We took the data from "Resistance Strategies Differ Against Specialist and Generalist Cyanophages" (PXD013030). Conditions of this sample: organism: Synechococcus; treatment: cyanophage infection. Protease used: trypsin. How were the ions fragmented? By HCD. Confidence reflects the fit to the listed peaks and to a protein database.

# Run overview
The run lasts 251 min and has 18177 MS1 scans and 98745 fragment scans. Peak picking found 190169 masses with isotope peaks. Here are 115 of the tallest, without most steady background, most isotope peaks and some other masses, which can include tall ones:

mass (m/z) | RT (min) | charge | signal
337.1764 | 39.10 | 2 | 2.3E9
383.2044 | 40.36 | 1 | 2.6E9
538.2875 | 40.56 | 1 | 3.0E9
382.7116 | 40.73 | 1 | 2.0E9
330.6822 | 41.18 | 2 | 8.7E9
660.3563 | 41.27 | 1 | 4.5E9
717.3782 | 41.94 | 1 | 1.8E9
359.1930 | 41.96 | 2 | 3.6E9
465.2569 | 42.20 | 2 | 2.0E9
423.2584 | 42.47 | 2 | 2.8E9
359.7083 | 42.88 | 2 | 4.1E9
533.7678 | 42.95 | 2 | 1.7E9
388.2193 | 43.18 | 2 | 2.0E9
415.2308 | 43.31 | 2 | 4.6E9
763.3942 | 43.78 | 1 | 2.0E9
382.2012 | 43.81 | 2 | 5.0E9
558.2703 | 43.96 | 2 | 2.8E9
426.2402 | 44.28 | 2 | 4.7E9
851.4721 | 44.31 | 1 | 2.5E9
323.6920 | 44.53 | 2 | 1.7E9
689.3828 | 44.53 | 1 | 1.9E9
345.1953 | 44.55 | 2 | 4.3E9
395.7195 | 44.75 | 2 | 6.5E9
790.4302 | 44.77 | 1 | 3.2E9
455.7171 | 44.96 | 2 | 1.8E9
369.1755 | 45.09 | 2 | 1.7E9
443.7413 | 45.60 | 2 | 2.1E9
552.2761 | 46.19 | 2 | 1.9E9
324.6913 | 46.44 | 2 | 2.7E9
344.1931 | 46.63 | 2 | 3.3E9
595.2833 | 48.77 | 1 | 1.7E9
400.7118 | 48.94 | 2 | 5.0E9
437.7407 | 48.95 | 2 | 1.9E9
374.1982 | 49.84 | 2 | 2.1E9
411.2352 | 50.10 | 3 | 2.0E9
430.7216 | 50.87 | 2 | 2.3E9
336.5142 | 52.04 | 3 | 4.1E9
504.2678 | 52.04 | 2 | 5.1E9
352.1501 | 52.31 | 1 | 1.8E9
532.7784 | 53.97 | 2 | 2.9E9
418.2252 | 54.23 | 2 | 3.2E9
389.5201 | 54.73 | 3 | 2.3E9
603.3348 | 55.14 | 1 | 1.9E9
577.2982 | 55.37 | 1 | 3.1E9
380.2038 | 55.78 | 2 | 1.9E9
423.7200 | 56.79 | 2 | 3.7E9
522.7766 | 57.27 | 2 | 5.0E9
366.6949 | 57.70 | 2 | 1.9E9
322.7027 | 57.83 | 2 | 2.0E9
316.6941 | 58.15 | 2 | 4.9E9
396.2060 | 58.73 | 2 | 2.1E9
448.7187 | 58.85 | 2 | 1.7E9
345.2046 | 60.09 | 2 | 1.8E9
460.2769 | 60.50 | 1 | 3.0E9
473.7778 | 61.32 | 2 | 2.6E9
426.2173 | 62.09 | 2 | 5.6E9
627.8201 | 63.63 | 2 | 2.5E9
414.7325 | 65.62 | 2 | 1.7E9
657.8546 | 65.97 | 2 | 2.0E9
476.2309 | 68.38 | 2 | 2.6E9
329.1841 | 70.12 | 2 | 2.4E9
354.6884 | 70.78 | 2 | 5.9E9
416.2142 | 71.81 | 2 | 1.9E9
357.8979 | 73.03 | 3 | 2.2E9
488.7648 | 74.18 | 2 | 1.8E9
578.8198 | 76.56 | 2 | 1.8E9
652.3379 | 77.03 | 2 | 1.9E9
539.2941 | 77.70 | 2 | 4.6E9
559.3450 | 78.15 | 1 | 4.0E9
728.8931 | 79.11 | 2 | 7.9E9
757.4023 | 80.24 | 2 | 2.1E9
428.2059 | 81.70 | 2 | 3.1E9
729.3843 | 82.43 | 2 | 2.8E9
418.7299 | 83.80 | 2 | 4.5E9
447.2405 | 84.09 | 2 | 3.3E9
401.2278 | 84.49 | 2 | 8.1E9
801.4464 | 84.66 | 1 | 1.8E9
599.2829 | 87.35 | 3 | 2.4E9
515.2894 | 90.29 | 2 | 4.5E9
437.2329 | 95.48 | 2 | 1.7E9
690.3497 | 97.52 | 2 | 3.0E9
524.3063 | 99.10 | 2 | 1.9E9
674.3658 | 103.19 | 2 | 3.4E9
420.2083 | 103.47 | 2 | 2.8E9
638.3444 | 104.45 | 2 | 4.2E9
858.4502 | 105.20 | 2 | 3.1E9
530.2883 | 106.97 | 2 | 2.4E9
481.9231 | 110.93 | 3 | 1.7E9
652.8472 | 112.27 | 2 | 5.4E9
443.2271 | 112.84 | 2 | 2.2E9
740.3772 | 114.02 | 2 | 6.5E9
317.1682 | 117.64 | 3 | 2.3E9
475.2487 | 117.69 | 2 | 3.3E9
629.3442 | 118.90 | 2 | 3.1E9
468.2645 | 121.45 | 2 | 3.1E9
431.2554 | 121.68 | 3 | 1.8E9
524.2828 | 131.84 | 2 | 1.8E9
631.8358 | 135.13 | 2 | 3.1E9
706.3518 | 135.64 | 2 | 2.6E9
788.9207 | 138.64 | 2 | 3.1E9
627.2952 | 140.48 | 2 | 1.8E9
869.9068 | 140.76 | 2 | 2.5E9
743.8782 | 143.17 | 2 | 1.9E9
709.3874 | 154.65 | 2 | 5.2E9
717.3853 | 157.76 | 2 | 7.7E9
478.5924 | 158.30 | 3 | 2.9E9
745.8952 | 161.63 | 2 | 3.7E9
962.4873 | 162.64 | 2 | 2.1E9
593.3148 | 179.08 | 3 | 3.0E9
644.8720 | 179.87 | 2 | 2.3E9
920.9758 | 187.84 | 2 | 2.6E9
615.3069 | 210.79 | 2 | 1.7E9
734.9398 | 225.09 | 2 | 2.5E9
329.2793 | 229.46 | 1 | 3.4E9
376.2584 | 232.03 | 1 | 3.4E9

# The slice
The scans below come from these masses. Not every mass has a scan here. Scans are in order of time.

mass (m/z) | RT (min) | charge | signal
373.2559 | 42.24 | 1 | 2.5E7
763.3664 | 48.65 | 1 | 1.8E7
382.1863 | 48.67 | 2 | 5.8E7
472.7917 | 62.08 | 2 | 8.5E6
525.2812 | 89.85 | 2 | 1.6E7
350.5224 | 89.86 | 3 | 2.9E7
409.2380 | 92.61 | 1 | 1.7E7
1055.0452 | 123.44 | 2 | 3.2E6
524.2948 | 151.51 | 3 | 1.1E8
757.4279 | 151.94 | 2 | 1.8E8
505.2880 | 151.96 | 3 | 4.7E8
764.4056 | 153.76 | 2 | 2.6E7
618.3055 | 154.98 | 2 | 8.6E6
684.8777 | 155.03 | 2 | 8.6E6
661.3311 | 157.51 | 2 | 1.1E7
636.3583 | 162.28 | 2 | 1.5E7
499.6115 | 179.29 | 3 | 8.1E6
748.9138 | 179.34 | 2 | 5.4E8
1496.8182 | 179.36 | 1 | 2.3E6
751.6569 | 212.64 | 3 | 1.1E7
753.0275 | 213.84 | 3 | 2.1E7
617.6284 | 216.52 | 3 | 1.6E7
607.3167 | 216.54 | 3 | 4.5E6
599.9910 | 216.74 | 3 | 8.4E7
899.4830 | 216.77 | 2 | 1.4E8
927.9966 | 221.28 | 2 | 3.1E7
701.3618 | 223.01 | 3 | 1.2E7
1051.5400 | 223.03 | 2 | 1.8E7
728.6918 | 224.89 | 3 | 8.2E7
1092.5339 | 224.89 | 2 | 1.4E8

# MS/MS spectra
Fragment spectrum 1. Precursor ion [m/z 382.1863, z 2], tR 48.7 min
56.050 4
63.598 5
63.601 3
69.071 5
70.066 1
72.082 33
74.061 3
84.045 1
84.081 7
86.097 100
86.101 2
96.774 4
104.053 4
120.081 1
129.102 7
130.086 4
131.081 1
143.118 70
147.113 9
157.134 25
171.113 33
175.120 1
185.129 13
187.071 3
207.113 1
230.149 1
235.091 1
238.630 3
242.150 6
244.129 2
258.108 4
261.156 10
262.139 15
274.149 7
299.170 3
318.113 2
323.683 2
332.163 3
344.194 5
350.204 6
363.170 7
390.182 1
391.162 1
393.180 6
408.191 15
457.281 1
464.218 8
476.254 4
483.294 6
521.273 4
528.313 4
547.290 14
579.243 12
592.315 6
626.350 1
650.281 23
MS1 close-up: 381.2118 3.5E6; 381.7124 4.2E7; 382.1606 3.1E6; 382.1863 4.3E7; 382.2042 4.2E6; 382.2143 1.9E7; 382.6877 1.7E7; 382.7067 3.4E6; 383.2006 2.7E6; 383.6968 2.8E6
Top hit: LAGEMDK
Certainty: near certain, 99%
Assigned peaks: {"y1": 147.113, "y2": 262.139, "y3": 393.180, "y5": 579.243, "y6": 650.281, "b2": 185.129, "b3": 242.150, "y1-H2O": 129.102, "y1-NH3": 130.086, "y2-H2O": 244.129, "a2": 157.134, "internal GE": 187.071, "internal AGE": 258.108, "internal GEM": 318.113, "Imm-E-H2O": 84.045, "Imm-K-NH3": 84.081, "Imm-L/I": 86.097, "Imm-M": 104.053}

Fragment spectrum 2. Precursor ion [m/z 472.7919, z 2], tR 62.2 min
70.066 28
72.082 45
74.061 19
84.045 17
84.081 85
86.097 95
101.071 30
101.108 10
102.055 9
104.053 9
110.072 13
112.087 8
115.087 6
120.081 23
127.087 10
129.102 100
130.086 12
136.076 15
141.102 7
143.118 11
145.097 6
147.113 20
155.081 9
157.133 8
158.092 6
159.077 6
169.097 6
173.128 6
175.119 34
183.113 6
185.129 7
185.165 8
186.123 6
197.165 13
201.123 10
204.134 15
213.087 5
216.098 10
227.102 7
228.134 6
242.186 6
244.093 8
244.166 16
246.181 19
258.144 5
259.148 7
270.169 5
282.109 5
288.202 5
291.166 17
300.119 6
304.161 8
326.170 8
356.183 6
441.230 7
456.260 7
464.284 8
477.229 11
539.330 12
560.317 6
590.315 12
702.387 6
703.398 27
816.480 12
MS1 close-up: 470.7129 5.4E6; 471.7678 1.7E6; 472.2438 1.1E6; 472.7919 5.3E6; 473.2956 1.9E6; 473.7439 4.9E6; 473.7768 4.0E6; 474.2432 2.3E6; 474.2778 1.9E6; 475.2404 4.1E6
Top hit: KLLIADSGK
Certainty: near certain, 99%
Assigned peaks: {"y1": 147.113, "y2": 204.134, "y3": 291.166, "y5": 477.229, "y6": 590.315, "y7": 703.398, "y8": 816.480, "b2": 242.186, "y1-H2O": 129.102, "y1-NH3": 130.086, "y2-H2O": 186.123, "a1": 101.108, "Imm-K-NH3": 84.081, "Imm-L/I": 86.097}

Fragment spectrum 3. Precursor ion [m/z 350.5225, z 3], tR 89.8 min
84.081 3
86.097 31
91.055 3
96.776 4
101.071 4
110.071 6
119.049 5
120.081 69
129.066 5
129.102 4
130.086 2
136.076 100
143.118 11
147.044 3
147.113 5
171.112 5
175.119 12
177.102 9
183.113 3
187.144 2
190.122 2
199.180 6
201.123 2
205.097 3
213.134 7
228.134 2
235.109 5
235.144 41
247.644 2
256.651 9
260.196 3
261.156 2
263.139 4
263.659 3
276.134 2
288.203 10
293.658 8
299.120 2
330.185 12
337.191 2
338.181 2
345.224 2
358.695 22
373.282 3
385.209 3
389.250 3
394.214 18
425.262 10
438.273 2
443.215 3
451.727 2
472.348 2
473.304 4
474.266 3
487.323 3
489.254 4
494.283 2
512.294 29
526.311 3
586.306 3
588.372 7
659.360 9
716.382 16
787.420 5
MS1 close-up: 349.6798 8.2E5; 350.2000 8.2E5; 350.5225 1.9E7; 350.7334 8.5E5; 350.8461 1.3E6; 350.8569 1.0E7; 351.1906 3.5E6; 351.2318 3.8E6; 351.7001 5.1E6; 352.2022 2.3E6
Top hit: YVAGFSHLR
Certainty: near certain, 99%
Assigned peaks: {"y1": 175.119, "y2": 288.203, "y3": 425.262, "y3^2": 213.134, "y4": 512.294, "y4^2": 256.651, "y5": 659.360, "y5^2": 330.185, "y6": 716.382, "y6^2": 358.695, "y7": 787.420, "y7^2": 394.214, "b2": 263.139, "y4-H2O": 494.283, "y4-H2O^2": 247.644, "y7-H2O^2": 385.209, "a2": 235.144, "internal AG-CO": 101.071, "internal AG": 129.066, "internal VA-CO": 143.118, "internal VA": 171.112, "internal GF-CO": 177.102, "internal GF": 205.097, "internal VAG": 228.134, "internal FS": 235.109, "internal AGF": 276.134, "internal SHL": 338.181, "Imm-L/I": 86.097, "Imm-H": 110.071, "Imm-F": 120.081, "Imm-Y": 136.076}

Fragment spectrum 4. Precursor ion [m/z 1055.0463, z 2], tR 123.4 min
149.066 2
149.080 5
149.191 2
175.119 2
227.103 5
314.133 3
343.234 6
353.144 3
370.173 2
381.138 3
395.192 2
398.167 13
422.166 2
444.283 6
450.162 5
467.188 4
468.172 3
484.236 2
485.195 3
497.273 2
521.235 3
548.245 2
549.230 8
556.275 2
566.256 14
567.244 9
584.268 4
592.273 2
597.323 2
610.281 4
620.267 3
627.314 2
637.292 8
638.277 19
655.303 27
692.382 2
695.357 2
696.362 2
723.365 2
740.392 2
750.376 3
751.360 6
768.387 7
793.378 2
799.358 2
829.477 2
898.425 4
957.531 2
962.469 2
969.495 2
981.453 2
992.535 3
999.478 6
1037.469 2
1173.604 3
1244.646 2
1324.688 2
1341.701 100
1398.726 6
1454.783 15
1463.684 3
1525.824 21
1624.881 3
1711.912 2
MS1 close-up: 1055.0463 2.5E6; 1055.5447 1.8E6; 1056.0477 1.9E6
Top hit: GGPE(cam)SVALPASEQSQAVTPVK
Certainty: long shot, 30%
Alternative assignments: (cam)-GGPESVALPASEQSQAVTPVK, long shot, 20%; something unlisted, toss-up, 50%
The peaks do not settle the modification site.
Assigned peaks (best match): {"y3": 343.234, "y4": 444.283, "y8": 829.477, "y9": 957.531, "y11": 1173.604, "y12": 1244.646, "y13": 1341.701, "y14": 1454.783, "y15": 1525.824, "y16": 1624.881, "y17": 1711.912, "b4": 398.167, "b5": 485.195, "b6": 584.268, "b7": 655.303, "b8": 768.387, "b5-H2O": 467.188, "b6-H2O": 566.256, "b7-H2O": 637.292, "b8-H2O": 750.376, "a4": 370.173, "a6": 556.275, "a7": 627.314, "a8": 740.392}

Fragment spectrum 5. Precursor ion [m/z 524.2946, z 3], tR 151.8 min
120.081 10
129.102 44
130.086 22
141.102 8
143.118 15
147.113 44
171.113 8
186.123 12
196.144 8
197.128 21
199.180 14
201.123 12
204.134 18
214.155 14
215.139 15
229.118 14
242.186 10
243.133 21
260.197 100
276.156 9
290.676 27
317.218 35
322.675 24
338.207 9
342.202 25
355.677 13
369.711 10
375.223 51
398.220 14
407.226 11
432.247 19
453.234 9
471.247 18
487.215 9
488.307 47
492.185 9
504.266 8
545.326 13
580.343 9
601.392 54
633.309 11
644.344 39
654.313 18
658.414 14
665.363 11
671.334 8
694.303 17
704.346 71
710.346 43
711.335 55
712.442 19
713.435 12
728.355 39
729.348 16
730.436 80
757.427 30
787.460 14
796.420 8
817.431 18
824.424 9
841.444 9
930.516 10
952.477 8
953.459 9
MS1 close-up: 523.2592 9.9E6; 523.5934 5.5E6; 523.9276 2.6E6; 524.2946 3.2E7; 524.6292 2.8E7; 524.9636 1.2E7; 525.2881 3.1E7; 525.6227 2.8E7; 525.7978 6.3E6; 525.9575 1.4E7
Top hit: QIK(cam)DEGIELIDLK
Certainty: long shot, 25%
Alternative assignments: QIKDE(cam)GIELIDLK, long shot, 20%; QIKD(cam)EGIELIDLK, long shot, 20%; (cam)-QIKDEGIELIDLK, long shot, 5%; something unlisted, long shot, 30%
The peaks do not settle the modification site.
Assigned peaks (best match): {"y1": 147.113, "y2": 260.197, "y3": 375.223, "y4": 488.307, "y5": 601.392, "y6": 730.436, "y11^2": 665.363, "b5": 671.334, "b6": 728.355, "b7": 841.444, "y1-H2O": 129.102, "y1-NH3": 130.086, "y2-H2O": 242.186, "b5-NH3": 654.313, "b6-H2O": 710.346, "b6-NH3": 711.335, "b6-H2O^2": 355.677, "b8-H2O": 952.477, "b8-NH3": 953.459, "a2": 214.155, "internal GI-CO": 143.118, "internal GI": 171.113, "internal ID-CO": 201.123, "internal IE-CO": 215.139, "internal ID": 229.118, "internal IE": 243.133, "internal LID": 342.202, "internal ELID": 471.247, "internal K(cam)DEG": 487.215}

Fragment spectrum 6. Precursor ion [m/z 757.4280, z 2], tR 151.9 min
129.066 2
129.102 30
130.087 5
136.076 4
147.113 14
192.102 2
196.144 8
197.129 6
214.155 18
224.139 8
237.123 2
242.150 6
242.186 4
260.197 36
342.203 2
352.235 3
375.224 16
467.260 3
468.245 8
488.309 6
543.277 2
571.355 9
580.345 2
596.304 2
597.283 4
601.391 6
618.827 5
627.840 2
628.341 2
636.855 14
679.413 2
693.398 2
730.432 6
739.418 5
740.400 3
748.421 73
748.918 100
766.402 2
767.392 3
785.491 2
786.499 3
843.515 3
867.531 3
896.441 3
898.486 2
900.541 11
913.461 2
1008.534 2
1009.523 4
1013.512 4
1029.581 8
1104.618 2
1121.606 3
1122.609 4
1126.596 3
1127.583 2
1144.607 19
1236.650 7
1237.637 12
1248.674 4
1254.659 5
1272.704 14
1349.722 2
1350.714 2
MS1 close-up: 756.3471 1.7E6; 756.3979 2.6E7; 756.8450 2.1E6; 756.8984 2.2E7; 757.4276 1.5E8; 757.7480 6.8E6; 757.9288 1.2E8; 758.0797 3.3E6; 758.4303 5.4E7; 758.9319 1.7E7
Top hit: QIKDEGIELIDLK
Certainty: near certain, 99%
Assigned peaks: {"y1": 147.113, "y2": 260.197, "y3": 375.224, "y4": 488.309, "y5": 601.391, "y6": 730.432, "y7": 843.515, "y8": 900.541, "y9": 1029.581, "y10": 1144.607, "y11": 1272.704, "y11^2": 636.855, "y12^2": 693.398, "b2": 242.150, "b8": 913.461, "b11": 1254.659, "y1-H2O": 129.102, "y1-NH3": 130.087, "y2-H2O": 242.186, "y10-H2O": 1126.596, "y10-NH3": 1127.583, "y11-NH3^2": 628.341, "b2-H2O": 224.139, "b3-H2O": 352.235, "b4-H2O": 467.260, "b4-NH3": 468.245, "b5-H2O": 596.304, "b5-NH3": 597.283, "b7-H2O": 766.402, "b7-NH3": 767.392, "b8-NH3": 896.441, "b9-H2O": 1008.534, "b9-NH3": 1009.523, "b10-NH3": 1122.609, "b11-H2O": 1236.650, "b11-NH3": 1237.637, "b11-H2O^2": 618.827, "b12-H2O": 1349.722, "b12-NH3": 1350.714, "a2": 214.155, "p-H2O^2": 748.421, "p-NH3^2": 748.918, "internal LID": 342.203}

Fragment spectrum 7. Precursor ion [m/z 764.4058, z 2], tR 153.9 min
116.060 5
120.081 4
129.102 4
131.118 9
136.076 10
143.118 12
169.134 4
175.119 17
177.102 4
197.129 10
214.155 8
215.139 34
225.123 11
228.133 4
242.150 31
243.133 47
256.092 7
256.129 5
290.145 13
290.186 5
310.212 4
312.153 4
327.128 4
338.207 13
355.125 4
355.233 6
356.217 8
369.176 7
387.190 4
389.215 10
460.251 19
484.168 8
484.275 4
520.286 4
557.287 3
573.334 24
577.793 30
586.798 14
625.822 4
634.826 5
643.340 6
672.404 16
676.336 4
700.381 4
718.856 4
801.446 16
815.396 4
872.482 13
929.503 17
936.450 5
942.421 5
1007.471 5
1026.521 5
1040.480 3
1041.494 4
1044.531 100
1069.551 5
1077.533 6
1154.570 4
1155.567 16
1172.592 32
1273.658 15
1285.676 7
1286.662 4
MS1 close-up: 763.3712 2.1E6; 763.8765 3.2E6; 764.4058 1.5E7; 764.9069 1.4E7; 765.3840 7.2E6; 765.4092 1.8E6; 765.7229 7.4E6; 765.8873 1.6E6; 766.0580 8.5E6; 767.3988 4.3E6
Top hit: ELLQN(deam)GAEVLAVDR
Certainty: near certain, 99%
Assigned peaks: {"y1": 175.119, "y2": 290.145, "y3": 389.215, "y4": 460.251, "y5": 573.334, "y6": 672.404, "y7": 801.446, "y8": 872.482, "y9": 929.503, "y10": 1044.531, "y11": 1172.592, "y11^2": 586.798, "y12": 1285.676, "y12^2": 643.340, "b2": 243.133, "b3": 356.217, "b4": 484.275, "y10-H2O": 1026.521, "y11-H2O": 1154.570, "y11-NH3": 1155.567, "y11-H2O^2": 577.793, "y12-NH3^2": 634.826, "b2-H2O": 225.123, "b3-H2O": 338.207, "a2": 215.139, "internal LQ-CO": 214.155, "internal LQ": 242.150, "internal LLQ": 355.233}

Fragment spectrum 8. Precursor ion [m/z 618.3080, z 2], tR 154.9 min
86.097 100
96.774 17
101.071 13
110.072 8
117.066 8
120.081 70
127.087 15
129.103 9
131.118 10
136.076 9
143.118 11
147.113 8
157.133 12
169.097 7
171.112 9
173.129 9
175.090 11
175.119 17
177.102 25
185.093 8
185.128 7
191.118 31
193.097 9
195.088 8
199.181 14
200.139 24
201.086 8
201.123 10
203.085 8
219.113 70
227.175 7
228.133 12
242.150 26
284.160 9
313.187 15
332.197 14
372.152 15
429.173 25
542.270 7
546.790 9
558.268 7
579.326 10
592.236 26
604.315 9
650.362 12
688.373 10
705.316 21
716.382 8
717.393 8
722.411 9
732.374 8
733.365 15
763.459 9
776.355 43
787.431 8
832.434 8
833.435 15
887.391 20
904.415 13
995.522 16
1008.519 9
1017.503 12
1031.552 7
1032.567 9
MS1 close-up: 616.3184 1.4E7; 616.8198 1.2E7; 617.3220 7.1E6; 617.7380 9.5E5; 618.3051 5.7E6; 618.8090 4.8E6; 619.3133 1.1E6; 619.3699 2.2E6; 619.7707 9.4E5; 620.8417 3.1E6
Top hit: FALQALYGHSE
Certainty: near certain, 99%
Assigned peaks: {"y3": 372.152, "y4": 429.173, "y5": 592.236, "y6": 705.316, "y7": 776.355, "y8": 904.415, "y9": 1017.503, "b2": 219.113, "b3": 332.197, "y8-NH3": 887.391, "a2": 191.118, "internal AL-CO": 157.133, "internal AL": 185.128, "internal GH": 195.088, "internal LQ": 242.150, "internal ALQ": 313.187, "Imm-L/I": 86.097, "Imm-Q": 101.071, "Imm-H": 110.072, "Imm-F": 120.081, "Imm-Y": 136.076}

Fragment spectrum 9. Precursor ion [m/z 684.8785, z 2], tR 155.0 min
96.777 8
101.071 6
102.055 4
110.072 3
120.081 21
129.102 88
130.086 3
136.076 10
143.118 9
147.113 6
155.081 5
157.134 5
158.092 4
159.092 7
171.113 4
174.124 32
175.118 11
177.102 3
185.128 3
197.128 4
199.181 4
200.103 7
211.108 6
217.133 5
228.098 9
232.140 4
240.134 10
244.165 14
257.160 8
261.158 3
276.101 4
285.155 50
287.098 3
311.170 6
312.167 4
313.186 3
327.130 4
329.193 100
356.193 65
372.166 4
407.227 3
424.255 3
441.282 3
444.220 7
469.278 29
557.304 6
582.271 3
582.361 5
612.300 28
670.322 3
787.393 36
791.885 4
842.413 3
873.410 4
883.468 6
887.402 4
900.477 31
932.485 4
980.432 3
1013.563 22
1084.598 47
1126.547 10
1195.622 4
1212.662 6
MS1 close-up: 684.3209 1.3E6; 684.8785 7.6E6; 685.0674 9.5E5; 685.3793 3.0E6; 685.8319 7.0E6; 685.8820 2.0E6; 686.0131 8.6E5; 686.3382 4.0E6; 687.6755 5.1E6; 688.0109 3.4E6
Top hit: (cam)-VQALITELDPGR
Certainty: very likely, 90%
Assigned peaks: {"y1": 175.118, "y2": 232.140, "y3": 329.193, "y4": 444.220, "y5": 557.304, "y7": 787.393, "y8": 900.477, "y9": 1013.563, "y10": 1084.598, "y11": 1212.662, "b2": 285.155, "b3": 356.193, "b4": 469.278, "b5": 582.361, "y1-NH3": 158.092, "y3-NH3": 312.167, "y11-NH3": 1195.622, "a1": 129.102, "a2": 257.160, "a4": 441.282, "internal PG": 155.081, "internal AL-CO": 157.134, "internal AL": 185.128, "internal QA": 200.103, "internal QAL": 313.186, "Imm-Q": 101.071, "Imm-E": 102.055}

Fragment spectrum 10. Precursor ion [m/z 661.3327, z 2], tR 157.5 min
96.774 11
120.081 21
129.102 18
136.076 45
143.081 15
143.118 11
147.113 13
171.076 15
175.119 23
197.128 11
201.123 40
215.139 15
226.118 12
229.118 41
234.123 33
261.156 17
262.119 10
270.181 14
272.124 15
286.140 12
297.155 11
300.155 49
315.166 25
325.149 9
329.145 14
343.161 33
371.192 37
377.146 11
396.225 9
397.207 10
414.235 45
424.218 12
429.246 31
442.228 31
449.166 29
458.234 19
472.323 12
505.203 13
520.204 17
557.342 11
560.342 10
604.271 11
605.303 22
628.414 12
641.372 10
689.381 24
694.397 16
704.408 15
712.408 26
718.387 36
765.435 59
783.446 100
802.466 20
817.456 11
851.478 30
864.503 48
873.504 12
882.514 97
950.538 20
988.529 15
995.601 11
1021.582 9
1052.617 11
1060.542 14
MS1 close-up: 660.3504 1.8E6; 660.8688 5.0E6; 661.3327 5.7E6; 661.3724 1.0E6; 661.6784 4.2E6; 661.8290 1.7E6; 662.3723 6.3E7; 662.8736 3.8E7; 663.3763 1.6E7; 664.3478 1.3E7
Top hit: (cam)-GFDQVIFPADR
Certainty: likely, 70%
Alternative assignments: something unlisted, long shot, 30%
Assigned peaks: {"y1": 175.119, "y4": 458.234, "y5": 605.303, "y6": 718.387, "y7": 817.456, "y9": 1060.542, "b2": 262.119, "b3": 377.146, "b4": 505.203, "b5": 604.271, "a2": 234.123, "Imm-F": 120.081}

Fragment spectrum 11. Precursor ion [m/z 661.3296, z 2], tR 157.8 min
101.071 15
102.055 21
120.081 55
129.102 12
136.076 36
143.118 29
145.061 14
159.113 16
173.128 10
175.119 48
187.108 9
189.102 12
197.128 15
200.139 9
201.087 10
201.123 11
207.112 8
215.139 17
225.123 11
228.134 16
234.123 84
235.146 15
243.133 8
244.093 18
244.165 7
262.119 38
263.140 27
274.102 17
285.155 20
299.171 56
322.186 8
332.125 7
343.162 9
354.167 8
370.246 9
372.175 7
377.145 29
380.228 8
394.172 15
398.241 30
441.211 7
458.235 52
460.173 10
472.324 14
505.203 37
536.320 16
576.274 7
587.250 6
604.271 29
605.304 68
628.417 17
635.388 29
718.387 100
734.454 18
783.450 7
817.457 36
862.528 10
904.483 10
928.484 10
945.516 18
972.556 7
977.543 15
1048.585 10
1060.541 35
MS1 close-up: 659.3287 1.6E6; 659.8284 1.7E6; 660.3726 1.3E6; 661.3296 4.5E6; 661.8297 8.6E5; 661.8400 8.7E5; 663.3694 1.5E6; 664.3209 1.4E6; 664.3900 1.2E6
Top hit: (cam)-GFDQVIFPADR
Certainty: likely, 70%
Alternative assignments: something unlisted, long shot, 30%
Assigned peaks: {"y1": 175.119, "y4": 458.235, "y5": 605.304, "y6": 718.387, "y7": 817.457, "y8": 945.516, "y9": 1060.541, "b2": 262.119, "b3": 377.145, "b4": 505.203, "b5": 604.271, "y4-NH3": 441.211, "y8-NH3": 928.484, "b5-NH3": 587.250, "a2": 234.123, "a5": 576.274, "internal QV-CO": 200.139, "internal QV": 228.134, "internal DQ": 244.093, "internal DQV": 343.162, "Imm-Q": 101.071, "Imm-F": 120.081}

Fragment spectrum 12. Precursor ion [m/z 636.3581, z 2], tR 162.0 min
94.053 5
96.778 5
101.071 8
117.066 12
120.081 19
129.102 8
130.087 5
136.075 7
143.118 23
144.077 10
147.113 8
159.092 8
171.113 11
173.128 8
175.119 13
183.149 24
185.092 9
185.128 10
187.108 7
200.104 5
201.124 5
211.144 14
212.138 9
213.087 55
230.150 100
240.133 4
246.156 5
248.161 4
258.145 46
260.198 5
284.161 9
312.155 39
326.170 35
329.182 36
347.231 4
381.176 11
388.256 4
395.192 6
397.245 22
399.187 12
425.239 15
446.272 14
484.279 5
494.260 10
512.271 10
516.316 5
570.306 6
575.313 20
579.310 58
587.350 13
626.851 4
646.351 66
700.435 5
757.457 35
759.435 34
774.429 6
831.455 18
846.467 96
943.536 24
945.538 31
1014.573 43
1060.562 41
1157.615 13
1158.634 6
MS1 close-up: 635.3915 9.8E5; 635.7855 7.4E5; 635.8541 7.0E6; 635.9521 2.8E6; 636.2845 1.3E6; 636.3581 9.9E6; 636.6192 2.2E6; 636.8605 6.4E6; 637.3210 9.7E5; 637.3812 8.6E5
Top hit: (cam)-SIAWGIAQQLK
Certainty: likely, 65%
Alternative assignments: something unlisted, long shot, 35%
Assigned peaks: {"y1": 147.113, "y2": 260.198, "y3": 388.256, "y4": 516.316, "y5": 587.350, "y6": 700.435, "y7": 757.457, "y8": 943.536, "y9": 1014.573, "b2": 258.145, "b3": 329.182, "y1-H2O": 129.102, "y1-NH3": 130.087, "b2-H2O": 240.133, "a1": 117.066, "a2": 230.150, "Imm-Q": 101.071, "Imm-W": 159.092}

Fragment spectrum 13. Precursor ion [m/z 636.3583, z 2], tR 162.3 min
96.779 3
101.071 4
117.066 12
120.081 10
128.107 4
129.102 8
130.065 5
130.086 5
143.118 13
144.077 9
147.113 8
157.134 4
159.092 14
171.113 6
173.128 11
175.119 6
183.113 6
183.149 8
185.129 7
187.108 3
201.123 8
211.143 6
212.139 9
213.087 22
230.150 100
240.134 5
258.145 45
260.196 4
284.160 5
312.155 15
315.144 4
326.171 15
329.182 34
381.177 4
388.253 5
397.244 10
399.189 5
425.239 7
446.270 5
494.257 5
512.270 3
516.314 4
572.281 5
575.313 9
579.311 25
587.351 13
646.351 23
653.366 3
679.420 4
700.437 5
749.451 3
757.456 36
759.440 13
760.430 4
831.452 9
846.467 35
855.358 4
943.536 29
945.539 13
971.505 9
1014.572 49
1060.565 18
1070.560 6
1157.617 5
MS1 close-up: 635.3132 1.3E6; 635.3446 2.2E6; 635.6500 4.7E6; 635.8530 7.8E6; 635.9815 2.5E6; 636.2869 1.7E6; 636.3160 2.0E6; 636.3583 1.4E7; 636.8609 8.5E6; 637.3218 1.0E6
Top hit: (cam)-SIAWGIAQQLK
Certainty: likely, 65%
Alternative assignments: something unlisted, long shot, 35%
Assigned peaks: {"y1": 147.113, "y2": 260.196, "y3": 388.253, "y4": 516.314, "y5": 587.351, "y6": 700.437, "y7": 757.456, "y8": 943.536, "y9": 1014.572, "b2": 258.145, "b3": 329.182, "b5": 572.281, "y1-H2O": 129.102, "y1-NH3": 130.086, "b2-H2O": 240.134, "a1": 117.066, "a2": 230.150, "internal GI-CO": 143.118, "internal IA-CO": 157.134, "internal GI": 171.113, "internal IA": 185.129, "internal AWG": 315.144, "Imm-Q": 101.071, "Imm-W": 159.092}

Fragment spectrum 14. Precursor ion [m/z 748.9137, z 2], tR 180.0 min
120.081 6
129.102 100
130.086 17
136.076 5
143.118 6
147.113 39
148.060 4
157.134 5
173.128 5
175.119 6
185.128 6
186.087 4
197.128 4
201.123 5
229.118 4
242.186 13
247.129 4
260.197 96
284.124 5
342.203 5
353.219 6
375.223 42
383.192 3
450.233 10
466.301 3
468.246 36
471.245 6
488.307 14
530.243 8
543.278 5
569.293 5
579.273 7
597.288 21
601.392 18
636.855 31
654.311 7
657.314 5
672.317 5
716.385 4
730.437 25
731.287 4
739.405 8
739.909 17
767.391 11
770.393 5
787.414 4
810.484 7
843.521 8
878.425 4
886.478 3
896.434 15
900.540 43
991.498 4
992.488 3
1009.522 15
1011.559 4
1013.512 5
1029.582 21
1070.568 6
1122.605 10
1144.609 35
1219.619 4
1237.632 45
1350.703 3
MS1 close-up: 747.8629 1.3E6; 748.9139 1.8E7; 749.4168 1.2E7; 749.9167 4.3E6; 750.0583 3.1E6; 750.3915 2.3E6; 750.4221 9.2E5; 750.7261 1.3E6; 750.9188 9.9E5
Relative to scan 6, this peptide measures about 17.03 Da lighter. Shared peaks include scan 6's y4, y5, y6, y7, y8, y9, y10 and y11^2. Shifted by that mass: scan 6's b8 to 896.434, b11 to 1237.632.
Top hit: (pyro)-QIKDEGIELIDLK
Certainty: near certain, 99%
Assigned peaks: {"y1": 147.113, "y2": 260.197, "y3": 375.223, "y4": 488.307, "y5": 601.392, "y6": 730.437, "y7": 843.521, "y8": 900.540, "y9": 1029.582, "y10": 1144.609, "y11^2": 636.855, "b3": 353.219, "b4": 468.246, "b5": 597.288, "b6": 654.311, "b7": 767.391, "b8": 896.434, "b9": 1009.522, "b10": 1122.605, "b11": 1237.632, "b12": 1350.703, "y1-H2O": 129.102, "y1-NH3": 130.086, "y2-H2O": 242.186, "b4-H2O": 450.233, "b5-H2O": 579.273, "b8-H2O": 878.425, "b9-NH3": 992.488, "b11-H2O": 1219.619, "a2": 197.128, "a5": 569.293, "p-H2O^2": 739.909, "internal ID-CO": 201.123, "internal ID": 229.118, "internal LID": 342.203, "internal ELID": 471.245}

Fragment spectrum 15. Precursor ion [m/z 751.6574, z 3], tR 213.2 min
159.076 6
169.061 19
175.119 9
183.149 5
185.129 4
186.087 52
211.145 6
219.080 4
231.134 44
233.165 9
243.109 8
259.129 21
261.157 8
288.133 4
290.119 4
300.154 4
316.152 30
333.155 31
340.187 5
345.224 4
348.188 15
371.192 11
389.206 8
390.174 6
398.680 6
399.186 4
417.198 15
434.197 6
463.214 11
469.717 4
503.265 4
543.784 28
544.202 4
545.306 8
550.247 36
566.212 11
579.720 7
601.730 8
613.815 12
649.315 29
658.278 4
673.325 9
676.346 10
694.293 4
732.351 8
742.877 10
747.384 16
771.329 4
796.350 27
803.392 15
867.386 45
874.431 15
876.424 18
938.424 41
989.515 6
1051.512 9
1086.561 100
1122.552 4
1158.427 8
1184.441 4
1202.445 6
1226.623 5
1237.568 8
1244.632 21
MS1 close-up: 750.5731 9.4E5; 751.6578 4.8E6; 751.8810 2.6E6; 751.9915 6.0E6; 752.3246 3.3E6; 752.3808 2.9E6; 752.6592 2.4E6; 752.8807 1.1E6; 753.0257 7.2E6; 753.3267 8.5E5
Top hit: GQFISTSEIDALAAM(ox)VSDSNK plus an iron(III) ion in place of three protons (+52.911 Da), site not determined
Certainty: very likely, 90%
Assigned peaks: {"y2": 261.157, "y3": 348.188, "y4": 463.214, "y5": 550.247, "y6": 649.315, "y7": 796.350, "y7^2": 398.680, "y8": 867.386, "y8^2": 434.197, "y9": 938.424, "y9^2": 469.717, "y10": 1051.512, "y11": 1122.552, "y12": 1237.568, "b2": 186.087, "b3": 333.155, "b11": 1202.445, "y7-CH4SO": 732.351, "y8-CH4SO": 803.392, "y9-CH4SO": 874.431, "b2-NH3": 169.061, "b11-H2O": 1184.441, "internal AL": 185.129, "internal AM(ox)": 219.080, "internal AAM(ox)": 290.119, "internal IDA": 300.154, "internal DALA": 371.192, "internal ISTS": 389.206}

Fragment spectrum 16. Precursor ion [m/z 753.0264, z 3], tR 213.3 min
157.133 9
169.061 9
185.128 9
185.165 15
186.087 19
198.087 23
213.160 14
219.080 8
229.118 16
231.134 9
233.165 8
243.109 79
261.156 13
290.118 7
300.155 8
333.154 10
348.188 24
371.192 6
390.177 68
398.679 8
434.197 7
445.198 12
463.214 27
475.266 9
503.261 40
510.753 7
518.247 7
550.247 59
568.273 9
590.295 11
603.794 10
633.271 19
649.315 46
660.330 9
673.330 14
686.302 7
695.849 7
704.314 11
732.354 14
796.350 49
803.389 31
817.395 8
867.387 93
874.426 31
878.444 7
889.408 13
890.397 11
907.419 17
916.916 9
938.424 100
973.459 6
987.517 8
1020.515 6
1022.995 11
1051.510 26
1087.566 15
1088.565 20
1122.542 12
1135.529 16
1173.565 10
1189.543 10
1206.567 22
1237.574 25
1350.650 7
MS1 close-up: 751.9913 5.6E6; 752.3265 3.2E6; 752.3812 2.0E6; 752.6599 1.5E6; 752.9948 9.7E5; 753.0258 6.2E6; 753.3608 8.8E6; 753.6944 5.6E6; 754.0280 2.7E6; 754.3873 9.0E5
Top hit: (cam)-GQFISTSEIDALAAM(ox)VSDSNK
Certainty: toss-up, 50%
Alternative assignments: something unlisted, toss-up, 50%
Assigned peaks: {"y2": 261.156, "y3": 348.188, "y4": 463.214, "y5": 550.247, "y6": 649.315, "y7": 796.350, "y7^2": 398.679, "y8": 867.387, "y8^2": 434.197, "y9": 938.424, "y10": 1051.510, "y11": 1122.542, "y12": 1237.574, "y13": 1350.650, "b2": 243.109, "b3": 390.177, "b4": 503.261, "b5": 590.295, "b8": 907.419, "b10": 1135.529, "b11": 1206.567, "y7-CH4SO": 732.354, "y8-CH4SO": 803.389, "y9-CH4SO": 874.426, "y10-CH4SO": 987.517, "b6-H2O": 673.330, "b8-H2O": 889.408, "b8-NH3": 890.397, "b11-NH3": 1189.543, "a4": 475.266, "internal AL-CO": 157.133, "internal AL": 185.128, "internal AM(ox)": 219.080, "internal ID": 229.118, "internal AAM(ox)": 290.118, "internal IDA": 300.155, "internal DALA": 371.192}

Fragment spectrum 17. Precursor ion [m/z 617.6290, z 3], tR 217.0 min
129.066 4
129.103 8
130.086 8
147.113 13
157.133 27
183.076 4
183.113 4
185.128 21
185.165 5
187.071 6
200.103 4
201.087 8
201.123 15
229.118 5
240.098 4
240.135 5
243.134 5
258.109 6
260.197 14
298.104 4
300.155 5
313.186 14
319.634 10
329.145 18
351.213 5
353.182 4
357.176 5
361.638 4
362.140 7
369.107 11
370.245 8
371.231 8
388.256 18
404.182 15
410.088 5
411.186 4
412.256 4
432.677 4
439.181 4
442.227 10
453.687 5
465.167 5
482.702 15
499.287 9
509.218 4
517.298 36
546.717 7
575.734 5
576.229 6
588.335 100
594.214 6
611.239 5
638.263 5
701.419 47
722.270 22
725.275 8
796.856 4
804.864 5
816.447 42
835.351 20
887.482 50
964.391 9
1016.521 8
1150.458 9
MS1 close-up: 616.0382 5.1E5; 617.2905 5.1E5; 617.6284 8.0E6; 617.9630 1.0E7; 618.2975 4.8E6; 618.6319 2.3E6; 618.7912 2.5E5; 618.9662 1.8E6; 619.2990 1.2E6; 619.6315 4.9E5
Top hit: LAQVEQLEADLAEQLK, carrying an iron(III) ion in place of three protons (+52.911 Da) at an undetermined site
Certainty: very likely, 90%
Assigned peaks: {"y1": 147.113, "y2": 260.197, "y3": 388.256, "y4": 517.298, "y5": 588.335, "y6": 701.419, "y6^2": 351.213, "y7": 816.447, "y8": 887.482, "y9": 1016.521, "b2": 185.128, "b3": 313.186, "b4": 412.256, "b5": 594.214, "b6": 722.270, "b7": 835.351, "b8": 964.391, "b10": 1150.458, "y1-H2O": 129.103, "y1-NH3": 130.086, "y3-H2O": 370.245, "y3-NH3": 371.231, "y4-H2O": 499.287, "a2": 157.133, "internal EA-H2O": 183.076, "internal AD": 187.071, "internal AQ": 200.103, "internal EA": 201.087, "internal DL-CO": 201.123, "internal DL": 229.118, "internal EQ-H2O": 240.098, "internal LE": 243.134, "internal EQ": 258.109, "internal ADL": 300.155, "internal AEQ": 329.145, "internal QVE(fe)": 410.088, "internal QLEA": 442.227}

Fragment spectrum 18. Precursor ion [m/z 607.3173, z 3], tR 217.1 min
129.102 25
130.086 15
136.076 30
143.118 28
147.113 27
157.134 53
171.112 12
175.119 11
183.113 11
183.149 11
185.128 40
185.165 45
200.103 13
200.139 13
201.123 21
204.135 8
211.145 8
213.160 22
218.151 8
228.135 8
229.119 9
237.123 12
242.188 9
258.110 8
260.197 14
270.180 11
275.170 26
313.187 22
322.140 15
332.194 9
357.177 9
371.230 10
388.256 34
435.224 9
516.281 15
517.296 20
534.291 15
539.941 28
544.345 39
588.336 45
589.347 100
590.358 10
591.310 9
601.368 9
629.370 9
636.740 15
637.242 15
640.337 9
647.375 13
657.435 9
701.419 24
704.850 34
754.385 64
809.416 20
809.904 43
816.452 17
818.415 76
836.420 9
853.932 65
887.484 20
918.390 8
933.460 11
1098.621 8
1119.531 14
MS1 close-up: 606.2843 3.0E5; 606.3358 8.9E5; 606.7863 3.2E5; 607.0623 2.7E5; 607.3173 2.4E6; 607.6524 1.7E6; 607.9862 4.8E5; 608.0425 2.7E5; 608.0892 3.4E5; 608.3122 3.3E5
Compared with scan 17, the neutral mass is about 30.94 Da lighter. Shared peaks include scan 17's y1, y2, y3, y4, y5, y6, y7 and y8. Shifted by that mass: that scan's b8 to 933.460, b10 to 1119.531.
Top hit: LAQVEQLEADLAEQLK plus a sodium ion in place of a proton (+21.982 Da), site not determined
Certainty: very likely, 90%
Assigned peaks: {"y1": 147.113, "y2": 260.197, "y3": 388.256, "y4": 517.296, "y5": 588.336, "y6": 701.419, "y7": 816.452, "y8": 887.484, "y12^2": 704.850, "y13^2": 754.385, "y14^2": 818.415, "y15^2": 853.932, "b2": 185.128, "b3": 313.187, "b8": 933.460, "b10": 1119.531, "y1-H2O": 129.102, "y1-NH3": 130.086, "y2-H2O": 242.188, "y3-NH3": 371.230, "y14-H2O^2": 809.416, "y14-NH3^2": 809.904, "a2": 157.134, "internal AQ": 200.103, "internal QV-CO": 200.139, "internal VE-CO": 201.123, "internal QV": 228.135, "internal VE": 229.119, "internal EQ": 258.110, "internal QVE": 357.177}

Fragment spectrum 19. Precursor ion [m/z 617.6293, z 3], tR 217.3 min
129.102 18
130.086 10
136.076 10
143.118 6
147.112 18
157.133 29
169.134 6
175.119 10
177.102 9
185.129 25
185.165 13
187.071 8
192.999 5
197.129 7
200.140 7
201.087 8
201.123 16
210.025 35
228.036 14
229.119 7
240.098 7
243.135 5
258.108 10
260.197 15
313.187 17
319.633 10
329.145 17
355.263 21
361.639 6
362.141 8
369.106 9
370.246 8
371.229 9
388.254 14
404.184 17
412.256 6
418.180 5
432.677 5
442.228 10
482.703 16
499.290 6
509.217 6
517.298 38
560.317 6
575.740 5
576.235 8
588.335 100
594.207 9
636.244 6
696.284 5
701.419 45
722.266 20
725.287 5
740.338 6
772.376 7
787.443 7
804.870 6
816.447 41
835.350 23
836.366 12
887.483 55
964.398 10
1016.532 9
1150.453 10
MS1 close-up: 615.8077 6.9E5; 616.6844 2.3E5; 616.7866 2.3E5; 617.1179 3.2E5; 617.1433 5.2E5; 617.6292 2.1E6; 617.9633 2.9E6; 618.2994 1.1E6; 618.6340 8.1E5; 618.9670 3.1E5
The same precursor as scan 17 and at about the same time. The peaks in common include that scan's y2, y3, y4, y5, y6, y7, y8 and y9.
Top hit: LAQVEQLEADLAEQLK with an iron(III) ion in place of three protons (+52.911 Da) (unlocalised)
Certainty: very likely, 90%
Assigned peaks: {"y1": 147.112, "y2": 260.197, "y3": 388.254, "y4": 517.298, "y5": 588.335, "y6": 701.419, "y7": 816.447, "y8": 887.483, "y9": 1016.532, "b2": 185.129, "b3": 313.187, "b4": 412.256, "b5": 594.207, "b6": 722.266, "b7": 835.350, "b8": 964.398, "b10": 1150.453, "y1-H2O": 129.102, "y1-NH3": 130.086, "y3-H2O": 370.246, "y3-NH3": 371.229, "y4-H2O": 499.290, "a2": 157.133, "internal AD": 187.071, "internal EA": 201.087, "internal DL-CO": 201.123, "internal DL": 229.119, "internal EQ-H2O": 240.098, "internal LE": 243.135, "internal EQ": 258.108, "internal AEQ": 329.145, "internal QLEA": 442.228}

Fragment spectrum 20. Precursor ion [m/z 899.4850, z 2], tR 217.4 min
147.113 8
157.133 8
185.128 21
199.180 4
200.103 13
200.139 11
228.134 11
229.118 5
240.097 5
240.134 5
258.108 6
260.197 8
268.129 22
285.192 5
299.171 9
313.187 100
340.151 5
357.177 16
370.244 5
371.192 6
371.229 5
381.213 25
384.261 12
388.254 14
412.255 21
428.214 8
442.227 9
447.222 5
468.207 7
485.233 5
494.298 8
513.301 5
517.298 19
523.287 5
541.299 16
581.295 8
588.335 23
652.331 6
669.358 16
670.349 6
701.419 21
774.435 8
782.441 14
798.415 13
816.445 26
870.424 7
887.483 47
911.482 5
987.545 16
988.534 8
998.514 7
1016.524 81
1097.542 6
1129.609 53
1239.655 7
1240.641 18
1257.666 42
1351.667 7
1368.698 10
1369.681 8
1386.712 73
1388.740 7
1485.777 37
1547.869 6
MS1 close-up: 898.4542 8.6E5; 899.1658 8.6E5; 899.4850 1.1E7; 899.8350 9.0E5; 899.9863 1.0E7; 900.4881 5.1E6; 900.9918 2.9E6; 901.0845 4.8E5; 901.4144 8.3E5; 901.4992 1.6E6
Compared with scan 18, the neutral mass is about 21.97 Da lighter. Shared peaks include that scan's y1, y2, y3, y4, y5, y6, y7 and y8. Shifted by that mass: scan 18's b8 to 911.482, b10 to 1097.542.
Top hit: LAQVEQLEADLAEQLK
Certainty: near certain, 99%
Assigned peaks: {"y1": 147.113, "y2": 260.197, "y3": 388.254, "y4": 517.298, "y5": 588.335, "y6": 701.419, "y7": 816.445, "y8": 887.483, "y9": 1016.524, "y10": 1129.609, "y11": 1257.666, "y12": 1386.712, "y13": 1485.777, "b2": 185.128, "b3": 313.187, "b4": 412.255, "b5": 541.299, "b6": 669.358, "b7": 782.441, "b8": 911.482, "b10": 1097.542, "y3-H2O": 370.244, "y3-NH3": 371.229, "y9-H2O": 998.514, "y11-H2O": 1239.655, "y11-NH3": 1240.641, "y12-H2O": 1368.698, "y12-NH3": 1369.681, "y14-H2O^2": 798.415, "b5-H2O": 523.287, "b6-NH3": 652.331, "a2": 157.133, "a3": 285.192, "a4": 384.261, "a5": 513.301, "internal AQ": 200.103, "internal QV-CO": 200.139, "internal QV": 228.134, "internal VE": 229.118, "internal EQ-H2O": 240.097, "internal EQ": 258.108, "internal AQV": 299.171, "internal QVE": 357.177, "internal EQL": 371.192, "internal AQVE": 428.214, "internal QLEA": 442.227, "internal QVEQ": 485.233}

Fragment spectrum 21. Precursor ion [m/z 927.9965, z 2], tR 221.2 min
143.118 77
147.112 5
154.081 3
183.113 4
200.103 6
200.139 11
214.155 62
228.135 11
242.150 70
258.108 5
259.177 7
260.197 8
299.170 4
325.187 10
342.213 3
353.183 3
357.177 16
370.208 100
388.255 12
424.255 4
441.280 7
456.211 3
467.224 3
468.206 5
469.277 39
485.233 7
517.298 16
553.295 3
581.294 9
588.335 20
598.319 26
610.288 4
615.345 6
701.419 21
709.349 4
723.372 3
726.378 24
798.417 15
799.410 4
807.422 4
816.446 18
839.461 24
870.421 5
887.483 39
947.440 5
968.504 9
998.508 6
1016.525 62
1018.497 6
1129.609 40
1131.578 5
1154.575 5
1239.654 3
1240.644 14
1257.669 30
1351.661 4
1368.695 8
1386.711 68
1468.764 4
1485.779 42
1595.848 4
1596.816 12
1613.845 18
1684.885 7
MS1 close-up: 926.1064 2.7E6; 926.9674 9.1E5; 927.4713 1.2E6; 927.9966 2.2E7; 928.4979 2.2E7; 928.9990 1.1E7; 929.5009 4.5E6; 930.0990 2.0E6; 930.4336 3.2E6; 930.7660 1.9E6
Against scan 20, this peptide measures about 57.02 Da heavier. Recurring here: that scan's y6, y7, y8, y9, y10, y11, y12 and y13. Shifted by that mass: scan 20's b2 to 242.150, b3 to 370.208, b4 to 469.277, b5 to 598.319, b6 to 726.378.
Top hit: (cam)-LAQVEQLEADLAEQLK
Certainty: likely, 75%
Alternative assignments: something unlisted, long shot, 25%
Assigned peaks: {"y1": 147.112, "y2": 260.197, "y3": 388.255, "y4": 517.298, "y5": 588.335, "y6": 701.419, "y7": 816.446, "y8": 887.483, "y9": 1016.525, "y10": 1129.609, "y11": 1257.669, "y12": 1386.711, "y13": 1485.779, "y14": 1613.845, "y14^2": 807.422, "y15": 1684.885, "b2": 242.150, "b3": 370.208, "b4": 469.277, "b5": 598.319, "b6": 726.378, "b7": 839.461, "b8": 968.504, "b10": 1154.575, "y9-H2O": 998.508, "y11-H2O": 1239.654, "y11-NH3": 1240.644, "y12-H2O": 1368.695, "y13-NH3": 1468.764, "y14-NH3": 1596.816, "y14-H2O^2": 798.417, "b3-NH3": 353.183, "b5-NH3": 581.294, "b6-NH3": 709.349, "a1": 143.118, "a2": 214.155, "a3": 342.213, "a4": 441.280, "internal AQ": 200.103, "internal QV-CO": 200.139, "internal QV": 228.135, "internal EQ": 258.108, "internal AQV": 299.170, "internal QVE": 357.177, "internal QVEQ": 485.233}

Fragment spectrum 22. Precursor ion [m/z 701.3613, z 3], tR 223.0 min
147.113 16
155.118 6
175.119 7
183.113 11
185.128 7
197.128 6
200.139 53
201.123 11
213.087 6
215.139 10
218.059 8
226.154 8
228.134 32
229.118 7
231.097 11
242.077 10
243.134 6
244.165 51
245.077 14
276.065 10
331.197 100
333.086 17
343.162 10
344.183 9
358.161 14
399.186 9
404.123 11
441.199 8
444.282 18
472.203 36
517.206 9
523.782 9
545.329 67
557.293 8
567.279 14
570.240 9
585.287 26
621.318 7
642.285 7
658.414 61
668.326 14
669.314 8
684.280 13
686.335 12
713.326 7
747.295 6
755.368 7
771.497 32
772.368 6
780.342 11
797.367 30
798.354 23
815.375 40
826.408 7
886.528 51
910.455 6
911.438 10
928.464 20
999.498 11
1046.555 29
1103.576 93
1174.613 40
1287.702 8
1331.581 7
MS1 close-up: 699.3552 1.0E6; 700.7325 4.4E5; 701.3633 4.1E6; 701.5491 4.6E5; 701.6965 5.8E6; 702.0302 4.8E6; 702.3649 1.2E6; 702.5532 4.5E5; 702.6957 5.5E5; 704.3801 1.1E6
Top hit: NLDEITELAGC(cam)DLLTISPK
Certainty: near certain, 99%
Assigned peaks: {"y1": 147.113, "y2": 244.165, "y3": 331.197, "y4": 444.282, "y5": 545.329, "y6": 658.414, "y7": 771.497, "y8": 886.528, "y9": 1046.555, "y9^2": 523.782, "y10": 1103.576, "y11": 1174.613, "y12": 1287.702, "b2": 228.134, "b3": 343.162, "b4": 472.203, "b5": 585.287, "b6": 686.335, "b7": 815.375, "b8": 928.464, "b9": 999.498, "b12": 1331.581, "y2-H2O": 226.154, "b5-H2O": 567.279, "b6-H2O": 668.326, "b6-NH3": 669.314, "b7-H2O": 797.367, "b7-NH3": 798.354, "b8-H2O": 910.455, "b8-NH3": 911.438, "a2": 200.139, "a5": 557.293, "internal IS-H2O": 183.113, "internal LA": 185.128, "internal IT-H2O": 197.128, "internal IS": 201.123, "internal TE-H2O": 213.087, "internal IT": 215.139, "internal GC(cam)": 218.059, "internal LD": 229.118, "internal TE": 231.097, "internal EI": 243.134, "internal DE": 245.077, "internal C(cam)D": 276.065, "internal GC(cam)D": 333.086, "internal EIT": 344.183, "internal LDE": 358.161, "internal AGC(cam)D": 404.123}

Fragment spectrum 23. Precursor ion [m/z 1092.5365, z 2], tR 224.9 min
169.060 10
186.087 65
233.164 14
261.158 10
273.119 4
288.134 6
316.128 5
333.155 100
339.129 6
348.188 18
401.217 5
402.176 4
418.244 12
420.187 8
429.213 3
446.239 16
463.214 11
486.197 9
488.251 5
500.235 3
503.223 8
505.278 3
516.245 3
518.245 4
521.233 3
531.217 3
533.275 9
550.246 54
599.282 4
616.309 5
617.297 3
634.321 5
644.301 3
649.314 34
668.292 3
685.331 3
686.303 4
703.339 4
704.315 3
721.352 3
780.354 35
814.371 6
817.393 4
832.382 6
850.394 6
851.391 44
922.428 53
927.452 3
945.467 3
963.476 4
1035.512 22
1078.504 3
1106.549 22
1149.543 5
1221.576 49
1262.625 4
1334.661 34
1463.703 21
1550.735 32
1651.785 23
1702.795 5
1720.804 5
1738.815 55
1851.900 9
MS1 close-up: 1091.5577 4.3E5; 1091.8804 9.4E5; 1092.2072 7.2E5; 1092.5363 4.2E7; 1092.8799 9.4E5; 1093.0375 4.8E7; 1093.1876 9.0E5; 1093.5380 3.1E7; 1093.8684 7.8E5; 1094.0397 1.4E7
Compared with scan 15, this peptide measures about 68.89 Da lighter. Shared peaks include that scan's b2, b3, y2, y3, y4, y5 and y6.
Top hit: GQFISTSEIDALAAMVSDSNK
Certainty: very likely, 90%
Assigned peaks: {"y2": 261.158, "y3": 348.188, "y4": 463.214, "y5": 550.246, "y6": 649.314, "y7": 780.354, "y8": 851.391, "y9": 922.428, "y10": 1035.512, "y11": 1106.549, "y12": 1221.576, "y13": 1334.661, "y14": 1463.703, "y15": 1550.735, "y16": 1651.785, "y17": 1738.815, "y18": 1851.900, "b2": 186.087, "b3": 333.155, "b4": 446.239, "b5": 533.275, "b6": 634.321, "b7": 721.352, "b8": 850.394, "b9": 963.476, "b10": 1078.504, "b11": 1149.543, "b12": 1262.625, "y16-H2O^2": 817.393, "y17-H2O": 1720.804, "b2-NH3": 169.060, "b3-NH3": 316.128, "b4-NH3": 429.213, "b5-NH3": 516.245, "b6-H2O": 616.309, "b6-NH3": 617.297, "b7-H2O": 703.339, "b8-H2O": 832.382, "b9-H2O": 945.467, "a4": 418.244, "a5": 505.278}

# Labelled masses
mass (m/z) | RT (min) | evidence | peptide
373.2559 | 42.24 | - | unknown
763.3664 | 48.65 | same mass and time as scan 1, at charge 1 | LAGEMDK
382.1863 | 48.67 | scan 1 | LAGEMDK
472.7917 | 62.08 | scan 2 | KLLIADSGK
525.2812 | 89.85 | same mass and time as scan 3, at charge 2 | YVAGFSHLR
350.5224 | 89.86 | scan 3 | YVAGFSHLR
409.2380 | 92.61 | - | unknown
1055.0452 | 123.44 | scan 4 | GGPE(cam)SVALPASEQSQAVTPVK (only a guess)
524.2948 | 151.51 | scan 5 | QIK(cam)DEGIELIDLK (only a guess)
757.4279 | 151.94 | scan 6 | QIKDEGIELIDLK
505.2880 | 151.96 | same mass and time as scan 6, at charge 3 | QIKDEGIELIDLK
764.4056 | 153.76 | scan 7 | ELLQN(deam)GAEVLAVDR
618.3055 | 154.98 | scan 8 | FALQALYGHSE
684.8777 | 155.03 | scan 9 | (cam)-VQALITELDPGR
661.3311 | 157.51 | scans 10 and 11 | (cam)-GFDQVIFPADR (uncertain)
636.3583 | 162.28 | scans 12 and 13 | (cam)-SIAWGIAQQLK (uncertain)
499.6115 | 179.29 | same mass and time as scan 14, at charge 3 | (pyro)-QIKDEGIELIDLK
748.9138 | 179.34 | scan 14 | (pyro)-QIKDEGIELIDLK
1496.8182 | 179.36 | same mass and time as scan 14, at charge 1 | (pyro)-QIKDEGIELIDLK
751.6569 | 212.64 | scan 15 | GQFISTSEIDALAAM(ox)VSDSNK, carrying an iron(III) ion in place of three protons (+52.911 Da) at an undetermined site
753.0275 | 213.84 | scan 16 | (cam)-GQFISTSEIDALAAM(ox)VSDSNK (only a guess)
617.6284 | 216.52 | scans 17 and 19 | LAQVEQLEADLAEQLK and an iron(III) ion in place of three protons (+52.911 Da), position not fixed by the fragments
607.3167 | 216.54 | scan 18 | LAQVEQLEADLAEQLK with a sodium ion in place of a proton (+21.982 Da) (unlocalised)
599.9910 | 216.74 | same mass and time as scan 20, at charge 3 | LAQVEQLEADLAEQLK
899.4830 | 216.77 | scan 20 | LAQVEQLEADLAEQLK
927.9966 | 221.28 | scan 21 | (cam)-LAQVEQLEADLAEQLK (uncertain)
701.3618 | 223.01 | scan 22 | NLDEITELAGC(cam)DLLTISPK
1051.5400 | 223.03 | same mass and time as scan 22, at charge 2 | NLDEITELAGC(cam)DLLTISPK
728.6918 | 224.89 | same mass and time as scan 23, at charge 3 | GQFISTSEIDALAAMVSDSNK
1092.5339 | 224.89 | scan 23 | GQFISTSEIDALAAMVSDSNK